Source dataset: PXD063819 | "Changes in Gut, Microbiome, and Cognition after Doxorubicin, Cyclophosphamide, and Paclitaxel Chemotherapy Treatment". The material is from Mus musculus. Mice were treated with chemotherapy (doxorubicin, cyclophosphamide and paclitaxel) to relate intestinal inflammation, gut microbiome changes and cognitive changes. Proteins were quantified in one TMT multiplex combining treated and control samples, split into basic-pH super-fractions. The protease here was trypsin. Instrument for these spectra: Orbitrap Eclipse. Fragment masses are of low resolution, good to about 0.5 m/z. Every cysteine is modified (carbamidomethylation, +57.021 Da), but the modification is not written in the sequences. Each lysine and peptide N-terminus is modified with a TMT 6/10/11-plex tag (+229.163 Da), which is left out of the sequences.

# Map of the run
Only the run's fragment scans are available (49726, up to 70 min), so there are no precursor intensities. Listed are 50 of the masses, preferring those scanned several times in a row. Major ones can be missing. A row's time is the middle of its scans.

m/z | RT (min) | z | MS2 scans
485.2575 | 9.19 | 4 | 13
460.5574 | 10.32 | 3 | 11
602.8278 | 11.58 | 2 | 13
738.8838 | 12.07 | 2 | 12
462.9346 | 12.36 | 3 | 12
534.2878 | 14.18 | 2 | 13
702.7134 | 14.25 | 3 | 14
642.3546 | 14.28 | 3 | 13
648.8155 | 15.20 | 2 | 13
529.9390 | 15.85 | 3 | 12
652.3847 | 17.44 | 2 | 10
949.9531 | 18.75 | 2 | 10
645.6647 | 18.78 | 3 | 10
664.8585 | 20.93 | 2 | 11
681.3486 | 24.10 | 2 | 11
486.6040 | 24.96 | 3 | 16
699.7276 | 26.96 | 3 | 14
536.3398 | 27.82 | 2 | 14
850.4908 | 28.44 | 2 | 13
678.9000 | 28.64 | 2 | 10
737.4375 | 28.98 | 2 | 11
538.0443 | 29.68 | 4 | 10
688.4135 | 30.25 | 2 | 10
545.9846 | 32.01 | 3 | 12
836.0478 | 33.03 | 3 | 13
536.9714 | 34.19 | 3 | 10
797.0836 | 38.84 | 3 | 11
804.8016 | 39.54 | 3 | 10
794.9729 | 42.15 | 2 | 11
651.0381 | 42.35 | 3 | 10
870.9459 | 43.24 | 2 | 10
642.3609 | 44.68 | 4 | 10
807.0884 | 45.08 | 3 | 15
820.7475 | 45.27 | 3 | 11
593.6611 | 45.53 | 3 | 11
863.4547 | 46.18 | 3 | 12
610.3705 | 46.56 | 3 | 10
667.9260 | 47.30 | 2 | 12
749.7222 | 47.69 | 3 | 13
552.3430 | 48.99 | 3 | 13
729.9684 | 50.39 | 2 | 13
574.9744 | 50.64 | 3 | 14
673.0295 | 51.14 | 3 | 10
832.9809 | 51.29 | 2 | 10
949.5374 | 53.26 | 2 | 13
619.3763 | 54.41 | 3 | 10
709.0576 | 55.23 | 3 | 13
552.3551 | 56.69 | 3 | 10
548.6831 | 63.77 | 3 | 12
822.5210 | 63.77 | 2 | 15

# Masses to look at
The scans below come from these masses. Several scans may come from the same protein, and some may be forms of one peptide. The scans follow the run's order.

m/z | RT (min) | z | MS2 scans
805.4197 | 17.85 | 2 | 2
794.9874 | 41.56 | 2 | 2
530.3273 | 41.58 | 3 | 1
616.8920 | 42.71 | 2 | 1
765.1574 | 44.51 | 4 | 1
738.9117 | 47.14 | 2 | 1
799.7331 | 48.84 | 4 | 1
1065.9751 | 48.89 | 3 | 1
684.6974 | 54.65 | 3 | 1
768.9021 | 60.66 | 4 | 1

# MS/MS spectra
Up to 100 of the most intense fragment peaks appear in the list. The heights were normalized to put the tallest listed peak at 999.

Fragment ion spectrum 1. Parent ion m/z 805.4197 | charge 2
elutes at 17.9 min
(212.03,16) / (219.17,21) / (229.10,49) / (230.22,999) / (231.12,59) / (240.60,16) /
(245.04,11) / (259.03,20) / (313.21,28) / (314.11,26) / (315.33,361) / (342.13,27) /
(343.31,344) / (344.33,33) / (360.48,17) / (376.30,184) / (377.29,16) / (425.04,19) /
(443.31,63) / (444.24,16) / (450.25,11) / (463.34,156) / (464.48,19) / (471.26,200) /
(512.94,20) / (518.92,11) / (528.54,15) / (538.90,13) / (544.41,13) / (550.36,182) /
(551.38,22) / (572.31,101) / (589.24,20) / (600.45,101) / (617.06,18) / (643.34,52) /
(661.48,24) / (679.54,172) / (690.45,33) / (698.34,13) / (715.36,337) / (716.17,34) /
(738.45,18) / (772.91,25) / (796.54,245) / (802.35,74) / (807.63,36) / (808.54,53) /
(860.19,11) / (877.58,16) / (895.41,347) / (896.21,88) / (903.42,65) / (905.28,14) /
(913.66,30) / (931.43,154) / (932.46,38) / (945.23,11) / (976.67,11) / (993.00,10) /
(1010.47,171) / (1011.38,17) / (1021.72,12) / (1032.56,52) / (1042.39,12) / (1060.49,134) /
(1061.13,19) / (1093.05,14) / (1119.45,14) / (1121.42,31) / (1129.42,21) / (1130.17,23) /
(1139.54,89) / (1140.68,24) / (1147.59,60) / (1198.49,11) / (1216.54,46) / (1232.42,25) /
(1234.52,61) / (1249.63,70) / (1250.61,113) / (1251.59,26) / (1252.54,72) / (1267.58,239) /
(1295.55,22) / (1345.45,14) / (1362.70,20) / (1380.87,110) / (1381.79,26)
Proposed peptide: IQEDSEESSK, 0.99
From: Solute carrier family 23 member 4 (Slc23a4, A0A0J9YUX7)
Matched peaks:
- 315.33: a1
- 343.31: b1
- 376.30: y1
- 377.29: y1 13C
- 443.31: a2
- 463.34: y2
- 464.48: y2 13C
- 471.26: b2
- 550.36: y3
- 551.38: y3 13C
- 572.31: a3
- 600.45: b3
- 679.54: y4
- 715.36: b4
- 716.17: b4 13C
- 796.54: prec-H2O++
- 802.35: b5
- 808.54: y5
- 895.41: y6
- 903.42: a6
- 931.43: b6
- 932.46: b6 13C
- 1010.47: y7
- 1011.38: y7 13C
- 1032.56: a7
- 1060.49: b7
- 1121.42: y8-H2O
- 1129.42: b8-H2O
- 1139.54: y8
- 1140.68: y8 13C
- 1147.59: b8
- 1216.54: b9-H2O
- 1234.52: b9
- 1249.63: y9-H2O
- 1250.61: y9-NH3
- 1251.59: y9-NH3 13C
- 1267.58: y9

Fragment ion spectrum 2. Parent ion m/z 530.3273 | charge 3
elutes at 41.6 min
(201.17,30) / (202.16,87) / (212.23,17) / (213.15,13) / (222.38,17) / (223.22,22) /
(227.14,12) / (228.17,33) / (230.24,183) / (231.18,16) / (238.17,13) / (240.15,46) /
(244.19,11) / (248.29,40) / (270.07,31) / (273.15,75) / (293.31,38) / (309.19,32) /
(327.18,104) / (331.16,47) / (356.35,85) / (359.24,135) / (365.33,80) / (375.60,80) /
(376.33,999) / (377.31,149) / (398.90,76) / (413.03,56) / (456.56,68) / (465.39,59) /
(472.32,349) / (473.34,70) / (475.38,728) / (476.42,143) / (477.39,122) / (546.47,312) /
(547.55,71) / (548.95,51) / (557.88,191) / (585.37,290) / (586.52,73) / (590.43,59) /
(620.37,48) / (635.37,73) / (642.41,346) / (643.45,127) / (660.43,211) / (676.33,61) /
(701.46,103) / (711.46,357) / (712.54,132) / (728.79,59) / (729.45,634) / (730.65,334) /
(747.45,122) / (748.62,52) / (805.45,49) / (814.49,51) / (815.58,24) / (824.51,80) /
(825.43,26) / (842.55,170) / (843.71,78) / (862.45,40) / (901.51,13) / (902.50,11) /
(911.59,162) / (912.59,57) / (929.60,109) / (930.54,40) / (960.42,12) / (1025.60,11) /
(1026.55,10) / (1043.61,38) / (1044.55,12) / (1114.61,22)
Proposed peptide: EIIGSLSNAVK, 0.99
From: F-BAR domain only protein 2 (Fcho2, Q3UQN2)
Matched peaks:
- 356.35: b5-H2O++
- 359.24: b1
- 365.33: b5++ or y5-H2O++
- 376.33: y1
- 377.31: y1 13C
- 472.32: b2
- 473.34: b2 13C
- 475.38: y2
- 476.42: y2 13C
- 546.47: y3
- 547.55: y3 13C
- 548.95: b9-H2O++
- 557.88: b9++
- 585.37: b3
- 586.52: b3 13C
- 642.41: b4
- 660.43: y4
- 701.46: a5
- 711.46: b5-H2O
- 712.54: b5-H2O 13C
- 729.45: b5
- 747.45: y5
- 748.62: y5 13C
- 824.51: b6-H2O
- 825.43: b6-H2O 13C
- 842.55: b6
- 843.71: b6 13C
- 911.59: b7-H2O
- 912.59: b7-H2O 13C
- 929.60: b7
- 1043.61: b8
- 1044.55: b8 13C
- 1114.61: b9

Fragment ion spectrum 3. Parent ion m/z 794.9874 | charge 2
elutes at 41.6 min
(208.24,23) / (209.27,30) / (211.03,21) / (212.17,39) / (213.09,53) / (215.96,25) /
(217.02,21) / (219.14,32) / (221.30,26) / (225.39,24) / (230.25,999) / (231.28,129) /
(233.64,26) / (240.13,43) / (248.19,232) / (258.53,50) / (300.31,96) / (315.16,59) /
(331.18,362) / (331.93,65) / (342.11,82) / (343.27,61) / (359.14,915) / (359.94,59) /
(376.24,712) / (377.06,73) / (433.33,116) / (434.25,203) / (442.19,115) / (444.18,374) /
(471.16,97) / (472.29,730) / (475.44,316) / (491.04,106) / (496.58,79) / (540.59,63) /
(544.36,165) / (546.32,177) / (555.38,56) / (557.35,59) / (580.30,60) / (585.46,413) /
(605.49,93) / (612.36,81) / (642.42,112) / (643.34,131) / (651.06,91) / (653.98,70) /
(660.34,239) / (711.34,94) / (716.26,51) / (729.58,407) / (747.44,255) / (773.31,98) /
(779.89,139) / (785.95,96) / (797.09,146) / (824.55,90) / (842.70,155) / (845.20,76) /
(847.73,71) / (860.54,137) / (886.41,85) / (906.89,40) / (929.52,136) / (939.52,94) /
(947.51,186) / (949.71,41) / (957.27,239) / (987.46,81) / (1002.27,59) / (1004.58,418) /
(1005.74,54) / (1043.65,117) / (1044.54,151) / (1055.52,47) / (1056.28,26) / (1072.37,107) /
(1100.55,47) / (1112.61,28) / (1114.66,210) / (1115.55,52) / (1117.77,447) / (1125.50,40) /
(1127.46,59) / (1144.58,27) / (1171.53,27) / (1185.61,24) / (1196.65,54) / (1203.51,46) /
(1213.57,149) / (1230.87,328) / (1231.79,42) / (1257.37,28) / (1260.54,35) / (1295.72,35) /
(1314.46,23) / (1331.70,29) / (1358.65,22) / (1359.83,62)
The same neutral mass as scan 2, in a different charge state and at about the same time. Recurring here: scan 2's b7, b8, b9, y1, y2, y3, y4 and y5.
Proposed peptide: EIIGSLSNAVK, 0.99
From: F-BAR domain only protein 2 (Fcho2, Q3UQN2)
Matched peaks:
- 331.18: a1
- 359.14: b1
- 376.24: y1
- 377.06: y1 13C
- 444.18: a2
- 472.29: b2
- 475.44: y2
- 546.32: y3
- 557.35: a3
- 585.46: b3
- 642.42: b4
- 643.34: y4-NH3
- 660.34: y4
- 711.34: b5-H2O
- 729.58: b5
- 747.44: y5
- 785.95: prec-H2O++
- 824.55: b6-H2O
- 842.70: b6
- 860.54: y6
- 929.52: b7
- 947.51: y7
- 987.46: y8-NH3
- 1004.58: y8
- 1005.74: y8 13C
- 1043.65: b8
- 1100.55: y9-NH3
- 1114.66: b9
- 1115.55: b9 13C
- 1117.77: y9
- 1196.65: b10-NH3
- 1213.57: b10
- 1230.87: y10
- 1231.79: y10 13C

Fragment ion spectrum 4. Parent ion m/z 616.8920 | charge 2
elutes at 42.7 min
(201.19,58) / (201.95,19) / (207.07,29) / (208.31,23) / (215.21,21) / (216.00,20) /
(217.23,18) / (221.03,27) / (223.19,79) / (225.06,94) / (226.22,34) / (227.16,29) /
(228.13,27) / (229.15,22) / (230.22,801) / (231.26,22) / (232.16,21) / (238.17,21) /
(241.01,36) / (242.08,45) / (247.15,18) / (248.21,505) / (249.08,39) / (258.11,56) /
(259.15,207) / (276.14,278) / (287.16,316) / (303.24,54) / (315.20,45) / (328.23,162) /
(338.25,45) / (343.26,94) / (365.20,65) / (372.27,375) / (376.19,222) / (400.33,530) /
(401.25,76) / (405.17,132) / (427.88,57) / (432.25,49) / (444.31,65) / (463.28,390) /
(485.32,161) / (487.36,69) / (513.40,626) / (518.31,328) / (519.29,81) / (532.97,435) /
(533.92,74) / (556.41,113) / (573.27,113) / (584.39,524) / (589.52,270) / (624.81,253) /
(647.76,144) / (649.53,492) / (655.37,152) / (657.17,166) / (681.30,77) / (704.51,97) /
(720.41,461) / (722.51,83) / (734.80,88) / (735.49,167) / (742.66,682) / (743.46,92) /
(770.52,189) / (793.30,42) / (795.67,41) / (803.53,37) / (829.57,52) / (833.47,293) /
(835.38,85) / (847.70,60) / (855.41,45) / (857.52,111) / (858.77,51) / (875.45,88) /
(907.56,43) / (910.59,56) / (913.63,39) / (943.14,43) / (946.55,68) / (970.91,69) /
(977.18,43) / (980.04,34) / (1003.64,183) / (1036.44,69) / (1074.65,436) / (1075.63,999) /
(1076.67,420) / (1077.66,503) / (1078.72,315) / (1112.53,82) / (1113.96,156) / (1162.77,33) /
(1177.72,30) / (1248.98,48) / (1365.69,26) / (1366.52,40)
Proposed peptide: GLLAWSK, 0.99
From: Solute carrier family 23 member 4 (Slc23a4, A0A0J9YUX7)
Matched peaks:
- 259.15: a1
- 287.16: b1
- 372.27: a2
- 376.19: y1
- 400.33: b2
- 401.25: b2 13C
- 463.28: y2
- 485.32: a3
- 513.40: b3
- 556.41: a4
- 584.39: b4
- 649.53: y3
- 720.41: y4
- 770.52: b5
- 833.47: y5
- 857.52: b6
- 946.55: y6

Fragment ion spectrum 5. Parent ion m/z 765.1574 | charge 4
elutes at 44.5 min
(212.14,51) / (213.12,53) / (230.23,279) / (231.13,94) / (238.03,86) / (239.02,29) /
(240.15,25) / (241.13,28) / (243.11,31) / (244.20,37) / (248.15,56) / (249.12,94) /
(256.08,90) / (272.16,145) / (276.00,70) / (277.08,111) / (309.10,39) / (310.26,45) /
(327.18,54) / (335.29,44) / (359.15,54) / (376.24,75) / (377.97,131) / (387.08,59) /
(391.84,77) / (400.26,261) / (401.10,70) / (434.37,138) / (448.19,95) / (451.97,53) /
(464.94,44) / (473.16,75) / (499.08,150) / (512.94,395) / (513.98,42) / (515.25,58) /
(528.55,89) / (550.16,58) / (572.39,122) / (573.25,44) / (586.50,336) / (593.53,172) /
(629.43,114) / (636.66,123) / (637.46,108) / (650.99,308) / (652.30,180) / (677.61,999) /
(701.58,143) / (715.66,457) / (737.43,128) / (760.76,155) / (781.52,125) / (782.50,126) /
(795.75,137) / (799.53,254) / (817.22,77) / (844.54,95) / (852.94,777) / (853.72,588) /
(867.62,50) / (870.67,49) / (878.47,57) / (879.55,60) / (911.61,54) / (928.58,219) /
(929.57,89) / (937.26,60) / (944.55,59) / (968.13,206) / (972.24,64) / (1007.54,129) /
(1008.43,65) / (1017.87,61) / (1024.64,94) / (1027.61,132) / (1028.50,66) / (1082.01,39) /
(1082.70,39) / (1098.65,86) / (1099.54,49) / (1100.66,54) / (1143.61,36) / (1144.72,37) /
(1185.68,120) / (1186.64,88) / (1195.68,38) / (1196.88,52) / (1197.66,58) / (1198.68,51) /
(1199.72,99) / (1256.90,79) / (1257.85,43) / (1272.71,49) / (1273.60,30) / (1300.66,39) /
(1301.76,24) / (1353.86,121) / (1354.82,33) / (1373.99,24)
Proposed peptide: ERPGLIEFEECDPASAVEGIKPR, 0.99
From: F-BAR domain only protein 2 (Fcho2, Q3UQN2)
Matched peaks:
- 272.16: y2
- 335.29: b4++
- 359.15: b1
- 400.26: y5++
- 448.19: b6++
- 512.94: b7++
- 515.25: b2
- 586.50: b8++
- 593.53: y9++
- 629.43: y3
- 650.99: b9++
- 652.30: b4-NH3
- 677.61: y11++
- 715.66: b10++
- 760.76: prec-H2O++++
- 781.52: y5-H2O
- 782.50: b5
- 795.75: b11++
- 799.53: y5
- 852.94: b12++
- 879.55: y14++
- 928.58: y6
- 929.57: y6 13C
- 1024.64: b7
- 1027.61: y7
- 1028.50: y7 13C
- 1082.01: y17++
- 1098.65: y8
- 1099.54: y8 13C
- 1185.68: y9
- 1186.64: y9 13C
- 1300.66: b9
- 1301.76: b9 13C
- 1353.86: y11
- 1354.82: y11 13C

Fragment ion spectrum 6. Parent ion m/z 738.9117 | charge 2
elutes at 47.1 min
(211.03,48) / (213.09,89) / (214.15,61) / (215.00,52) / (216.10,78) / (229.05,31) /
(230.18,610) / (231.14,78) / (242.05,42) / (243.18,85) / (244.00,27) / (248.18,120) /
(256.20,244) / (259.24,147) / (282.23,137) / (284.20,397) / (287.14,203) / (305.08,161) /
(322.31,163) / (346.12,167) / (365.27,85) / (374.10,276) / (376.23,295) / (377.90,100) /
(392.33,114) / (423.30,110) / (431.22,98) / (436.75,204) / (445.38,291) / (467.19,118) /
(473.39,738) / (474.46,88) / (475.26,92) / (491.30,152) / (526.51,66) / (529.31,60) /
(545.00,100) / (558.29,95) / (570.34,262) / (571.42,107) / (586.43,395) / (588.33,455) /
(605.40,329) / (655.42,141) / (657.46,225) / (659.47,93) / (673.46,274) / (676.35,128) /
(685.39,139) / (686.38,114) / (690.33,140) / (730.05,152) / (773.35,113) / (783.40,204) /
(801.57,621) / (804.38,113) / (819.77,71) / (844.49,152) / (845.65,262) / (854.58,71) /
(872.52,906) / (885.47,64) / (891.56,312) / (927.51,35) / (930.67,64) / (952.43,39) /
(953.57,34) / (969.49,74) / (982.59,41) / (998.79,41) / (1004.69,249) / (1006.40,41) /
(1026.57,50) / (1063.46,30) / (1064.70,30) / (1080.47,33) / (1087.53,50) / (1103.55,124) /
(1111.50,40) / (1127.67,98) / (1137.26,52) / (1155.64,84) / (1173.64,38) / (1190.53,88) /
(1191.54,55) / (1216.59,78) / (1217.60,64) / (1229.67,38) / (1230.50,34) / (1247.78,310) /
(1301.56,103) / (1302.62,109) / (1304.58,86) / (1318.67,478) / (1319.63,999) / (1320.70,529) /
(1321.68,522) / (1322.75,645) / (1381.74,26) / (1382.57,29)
Proposed peptide: GSVLSQAPWFR, 0.99
From: Solute carrier family 23 member 4 (Slc23a4, A0A0J9YUX7)
Matched peaks:
- 259.24: a1
- 287.14: b1
- 322.31: y2
- 445.38: a3
- 473.39: b3
- 474.46: b3 13C
- 491.30: y3-NH3
- 586.43: b4
- 588.33: y4-NH3
- 605.40: y4
- 655.42: b5-H2O
- 673.46: b5
- 676.35: y5
- 730.05: prec-H2O++
- 801.57: b6
- 804.38: y6
- 854.58: b7-H2O
- 872.52: b7
- 891.56: y7
- 969.49: b8
- 1004.69: y8
- 1103.55: y9
- 1127.67: a9
- 1155.64: b9
- 1173.64: y10-NH3

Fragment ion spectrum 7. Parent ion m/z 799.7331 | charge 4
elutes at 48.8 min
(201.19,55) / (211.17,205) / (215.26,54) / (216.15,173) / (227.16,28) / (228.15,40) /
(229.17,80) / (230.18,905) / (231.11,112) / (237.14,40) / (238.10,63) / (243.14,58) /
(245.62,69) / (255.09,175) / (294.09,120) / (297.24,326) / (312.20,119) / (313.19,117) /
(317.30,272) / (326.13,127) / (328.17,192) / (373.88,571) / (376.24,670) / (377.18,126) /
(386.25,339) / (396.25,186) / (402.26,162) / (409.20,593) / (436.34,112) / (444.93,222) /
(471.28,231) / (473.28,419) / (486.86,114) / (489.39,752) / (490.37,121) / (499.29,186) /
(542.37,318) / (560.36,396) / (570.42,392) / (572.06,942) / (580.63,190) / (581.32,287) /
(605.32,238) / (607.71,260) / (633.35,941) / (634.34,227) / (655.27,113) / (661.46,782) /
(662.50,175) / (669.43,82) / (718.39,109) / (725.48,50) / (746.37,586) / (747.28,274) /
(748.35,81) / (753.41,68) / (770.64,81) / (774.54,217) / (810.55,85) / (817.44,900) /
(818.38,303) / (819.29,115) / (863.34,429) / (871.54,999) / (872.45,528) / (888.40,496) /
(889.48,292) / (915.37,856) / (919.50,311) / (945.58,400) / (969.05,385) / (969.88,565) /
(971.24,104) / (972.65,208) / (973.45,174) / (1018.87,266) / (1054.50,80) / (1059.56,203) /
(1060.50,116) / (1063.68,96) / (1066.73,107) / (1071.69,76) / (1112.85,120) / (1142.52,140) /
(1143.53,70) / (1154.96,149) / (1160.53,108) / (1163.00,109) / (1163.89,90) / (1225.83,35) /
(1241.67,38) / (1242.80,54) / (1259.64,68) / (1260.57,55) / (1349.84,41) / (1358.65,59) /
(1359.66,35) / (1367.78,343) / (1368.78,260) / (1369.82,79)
Proposed peptide: TAACLAAGNTVVIKPAQVTPLTALK, 0.99
From: Cytosolic 10-formyltetrahydrofolate dehydrogenase (Aldh1l1, Q8R0Y6)
Matched peaks:
- 237.14: b3++
- 245.62: y2++
- 317.30: b4++
- 376.24: y1
- 377.18: y1 13C
- 402.26: b2
- 436.34: y6++
- 471.28: y2-H2O
- 473.28: b3
- 486.86: y7++
- 489.39: y2
- 490.37: y2 13C
- 542.37: y3-H2O
- 560.36: y3
- 605.32: a4
- 633.35: b4
- 634.34: b4 13C
- 661.46: y4
- 662.50: y4 13C
- 718.39: a5
- 746.37: b5
- 747.28: b5 13C
- 774.54: y5
- 817.44: b6
- 818.38: b6 13C
- 863.34: y12++
- 871.54: y6
- 872.45: y6 13C
- 888.40: b7
- 889.48: b7 13C
- 915.37: b14++
- 919.50: y13++
- 945.58: b8
- 969.05: y14++
- 972.65: y7
- 1018.87: y15++
- 1059.56: b9
- 1060.50: b9 13C
- 1071.69: y8
- 1112.85: b18++
- 1142.52: b10-H2O
- 1154.96: y18++
- 1160.53: b10
- 1163.00: b19++
- 1225.83: y20++
- 1241.67: b11-H2O
- 1259.64: b11
- 1260.57: b11 13C
- 1349.84: y11-H2O
- 1358.65: b12
- 1359.66: b12 13C
- 1367.78: y11
- 1368.78: y11 13C

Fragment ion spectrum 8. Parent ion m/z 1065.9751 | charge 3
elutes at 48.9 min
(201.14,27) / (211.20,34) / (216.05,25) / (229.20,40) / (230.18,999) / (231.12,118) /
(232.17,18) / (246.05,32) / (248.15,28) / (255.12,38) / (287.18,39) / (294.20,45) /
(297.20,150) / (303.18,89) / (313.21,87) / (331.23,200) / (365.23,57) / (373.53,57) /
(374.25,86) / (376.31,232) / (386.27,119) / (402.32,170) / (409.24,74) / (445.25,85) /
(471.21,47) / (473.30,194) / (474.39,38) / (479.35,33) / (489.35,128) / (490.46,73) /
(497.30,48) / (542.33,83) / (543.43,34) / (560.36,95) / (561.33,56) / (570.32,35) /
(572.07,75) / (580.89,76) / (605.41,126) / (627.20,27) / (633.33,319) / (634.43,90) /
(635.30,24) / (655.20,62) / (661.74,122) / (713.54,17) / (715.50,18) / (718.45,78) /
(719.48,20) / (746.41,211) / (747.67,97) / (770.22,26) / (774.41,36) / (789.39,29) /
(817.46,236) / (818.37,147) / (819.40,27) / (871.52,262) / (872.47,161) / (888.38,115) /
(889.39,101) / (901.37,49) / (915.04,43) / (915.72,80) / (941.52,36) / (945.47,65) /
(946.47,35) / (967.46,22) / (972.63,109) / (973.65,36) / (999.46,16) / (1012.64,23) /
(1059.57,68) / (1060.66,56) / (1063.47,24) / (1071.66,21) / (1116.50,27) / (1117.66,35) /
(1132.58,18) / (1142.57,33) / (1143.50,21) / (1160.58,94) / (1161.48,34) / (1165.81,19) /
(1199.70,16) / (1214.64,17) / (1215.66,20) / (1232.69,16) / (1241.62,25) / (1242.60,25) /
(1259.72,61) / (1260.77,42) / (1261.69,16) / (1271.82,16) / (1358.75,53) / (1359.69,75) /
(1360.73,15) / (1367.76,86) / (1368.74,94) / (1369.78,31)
Same neutral mass as scan 7, in a different charge state and at about the same time. Shared peaks include scan 7's b14++, y1, y2, y3, y6, y7, y8 and y11.
Proposed peptide: TAACLAAGNTVVIKPAQVTPLTALK, 0.99
From: Cytosolic 10-formyltetrahydrofolate dehydrogenase (Aldh1l1, Q8R0Y6)
Matched peaks:
- 303.18: a1
- 331.23: b1
- 374.25: a2
- 376.31: y1
- 402.32: b2
- 473.30: b3
- 474.39: b3 13C
- 489.35: y2
- 542.33: y3-H2O
- 560.36: y3
- 605.41: a4
- 633.33: b4
- 634.43: b4 13C
- 718.45: a5
- 746.41: b5
- 817.46: b6
- 818.37: b6 13C
- 871.52: y6
- 872.47: y6 13C
- 888.38: b7
- 915.04: b14++
- 945.47: b8
- 946.47: b8 13C
- 972.63: y7
- 973.65: y7 13C
- 1059.57: b9
- 1060.66: b9 13C
- 1071.66: y8
- 1142.57: b10-H2O
- 1143.50: b10-H2O 13C
- 1160.58: b10
- 1161.48: b10 13C
- 1241.62: b11-H2O
- 1358.75: b12
- 1367.76: y11

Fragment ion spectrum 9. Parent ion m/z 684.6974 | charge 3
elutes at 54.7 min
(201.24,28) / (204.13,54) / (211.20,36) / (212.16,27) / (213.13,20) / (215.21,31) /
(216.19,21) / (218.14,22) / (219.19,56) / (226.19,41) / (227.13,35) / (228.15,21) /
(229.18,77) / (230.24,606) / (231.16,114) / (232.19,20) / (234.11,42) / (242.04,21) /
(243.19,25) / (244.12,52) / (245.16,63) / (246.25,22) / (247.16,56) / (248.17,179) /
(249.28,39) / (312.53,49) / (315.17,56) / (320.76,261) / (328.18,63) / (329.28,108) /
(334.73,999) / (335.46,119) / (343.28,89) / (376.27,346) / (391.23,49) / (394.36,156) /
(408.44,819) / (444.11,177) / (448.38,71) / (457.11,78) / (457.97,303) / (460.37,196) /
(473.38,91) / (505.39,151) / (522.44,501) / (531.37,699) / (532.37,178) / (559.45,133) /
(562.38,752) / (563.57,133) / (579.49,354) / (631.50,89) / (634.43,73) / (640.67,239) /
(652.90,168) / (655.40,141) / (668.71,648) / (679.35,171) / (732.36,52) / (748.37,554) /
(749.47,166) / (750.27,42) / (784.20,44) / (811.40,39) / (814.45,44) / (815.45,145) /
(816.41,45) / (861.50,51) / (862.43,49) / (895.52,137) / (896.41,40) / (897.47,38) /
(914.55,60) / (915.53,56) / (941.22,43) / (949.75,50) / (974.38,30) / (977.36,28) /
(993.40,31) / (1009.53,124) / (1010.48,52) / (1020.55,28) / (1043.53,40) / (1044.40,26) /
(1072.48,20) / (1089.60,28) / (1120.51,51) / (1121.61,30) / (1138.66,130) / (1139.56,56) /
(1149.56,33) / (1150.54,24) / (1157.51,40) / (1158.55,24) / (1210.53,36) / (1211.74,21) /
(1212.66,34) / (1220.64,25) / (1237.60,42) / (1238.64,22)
Proposed peptide: VMAHFVENFWGEK, 0.99
From: F-BAR domain only protein 2 (Fcho2, Q3UQN2)
Matched peaks:
- 329.28: b1
- 334.73: b4++
- 376.27: y1
- 408.44: b5++
- 457.97: b6++
- 460.37: b2
- 505.39: y2
- 522.44: b7++
- 531.37: b3
- 532.37: b3 13C
- 562.38: y3
- 563.57: y3 13C
- 579.49: b8++
- 652.90: b9++
- 748.37: y4
- 749.47: y4 13C
- 815.45: b5
- 816.41: b5 13C
- 895.52: y5
- 896.41: y5 13C
- 914.55: b6
- 1009.53: y6
- 1010.48: y6 13C
- 1043.53: b7
- 1044.40: b7 13C
- 1138.66: y7
- 1139.56: y7 13C
- 1237.60: y8
- 1238.64: y8 13C

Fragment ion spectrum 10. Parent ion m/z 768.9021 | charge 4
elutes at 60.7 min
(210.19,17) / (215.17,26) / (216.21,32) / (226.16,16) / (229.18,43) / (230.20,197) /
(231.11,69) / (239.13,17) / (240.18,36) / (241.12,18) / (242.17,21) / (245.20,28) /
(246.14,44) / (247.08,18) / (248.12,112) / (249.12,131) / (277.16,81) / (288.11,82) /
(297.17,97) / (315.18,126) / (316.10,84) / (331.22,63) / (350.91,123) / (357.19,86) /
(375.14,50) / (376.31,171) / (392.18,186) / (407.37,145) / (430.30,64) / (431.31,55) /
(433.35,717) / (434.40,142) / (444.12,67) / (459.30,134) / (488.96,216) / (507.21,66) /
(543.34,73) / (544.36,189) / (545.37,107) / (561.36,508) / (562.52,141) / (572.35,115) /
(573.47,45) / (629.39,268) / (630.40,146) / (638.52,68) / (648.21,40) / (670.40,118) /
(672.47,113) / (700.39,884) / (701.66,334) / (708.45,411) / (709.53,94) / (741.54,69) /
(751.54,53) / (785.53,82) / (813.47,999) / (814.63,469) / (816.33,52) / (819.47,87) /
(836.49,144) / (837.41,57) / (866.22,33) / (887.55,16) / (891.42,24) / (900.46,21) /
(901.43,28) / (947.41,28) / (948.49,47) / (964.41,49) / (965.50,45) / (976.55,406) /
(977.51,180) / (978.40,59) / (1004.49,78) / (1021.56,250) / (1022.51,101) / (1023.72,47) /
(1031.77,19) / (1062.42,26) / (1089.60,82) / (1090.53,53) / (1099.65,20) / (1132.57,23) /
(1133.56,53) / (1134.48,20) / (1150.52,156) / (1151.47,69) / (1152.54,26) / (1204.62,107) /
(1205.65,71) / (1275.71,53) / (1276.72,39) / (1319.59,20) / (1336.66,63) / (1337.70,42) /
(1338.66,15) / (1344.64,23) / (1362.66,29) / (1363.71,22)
Proposed peptide: TQLGAIYIDASCLTWEGQQFQGK, 0.99
From: Nuclear transport factor 2 (Nutf2, P61971)
Matched peaks:
- 230.20: b2++
- 315.18: b4++
- 331.22: b1
- 350.91: b5++
- 376.31: y1
- 407.37: b6++
- 433.35: y2
- 434.40: y2 13C
- 459.30: b2
- 488.96: b7++
- 543.34: y3-H2O
- 544.36: a3 or y3-NH3
- 561.36: y3
- 562.52: y3 13C
- 572.35: b3
- 573.47: b3 13C
- 629.39: b4
- 630.40: b4 13C
- 672.47: a5
- 700.39: b5
- 708.45: y4
- 709.53: y4 13C
- 785.53: a6
- 813.47: b6
- 814.63: b6 13C
- 819.47: y5-NH3
- 836.49: y5
- 837.41: y5 13C
- 976.55: b7
- 977.51: b7 13C
- 1004.49: y7-NH3
- 1021.56: y7
- 1022.51: y7 13C
- 1089.60: b8
- 1090.53: b8 13C
- 1132.57: y8-H2O
- 1133.56: y8-NH3
- 1134.48: y8-NH3 13C
- 1150.52: y8
- 1151.47: y8 13C
- 1204.62: b9
- 1205.65: b9 13C
- 1275.71: b10
- 1276.72: b10 13C
- 1336.66: y9
- 1337.70: y9 13C

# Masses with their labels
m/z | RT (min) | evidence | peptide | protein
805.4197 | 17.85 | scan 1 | IQEDSEESSK | Slc23a4
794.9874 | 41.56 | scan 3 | EIIGSLSNAVK | Fcho2
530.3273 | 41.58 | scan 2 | EIIGSLSNAVK | Fcho2
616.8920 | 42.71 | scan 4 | GLLAWSK | Slc23a4
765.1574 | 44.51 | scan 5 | ERPGLIEFEECDPASAVEGIKPR | Fcho2
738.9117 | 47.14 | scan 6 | GSVLSQAPWFR | Slc23a4
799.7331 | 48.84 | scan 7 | TAACLAAGNTVVIKPAQVTPLTALK | Aldh1l1
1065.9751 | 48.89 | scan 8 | TAACLAAGNTVVIKPAQVTPLTALK | Aldh1l1
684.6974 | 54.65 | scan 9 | VMAHFVENFWGEK | Fcho2
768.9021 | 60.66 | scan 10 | TQLGAIYIDASCLTWEGQQFQGK | Nutf2

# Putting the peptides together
- Scans 1, 4 and 6: 3 peptides of Solute carrier family 23 member 4 (Slc23a4, A0A0J9YUX7). These scans cover residues 308-318 and 537-553 of its 615 residues.
- Scans 2, 3, 5 and 9: 3 peptides of F-BAR domain only protein 2 (Fcho2, Q3UQN2). These scans cover residues 2-14, 215-225 and 263-285 of its 809 residues.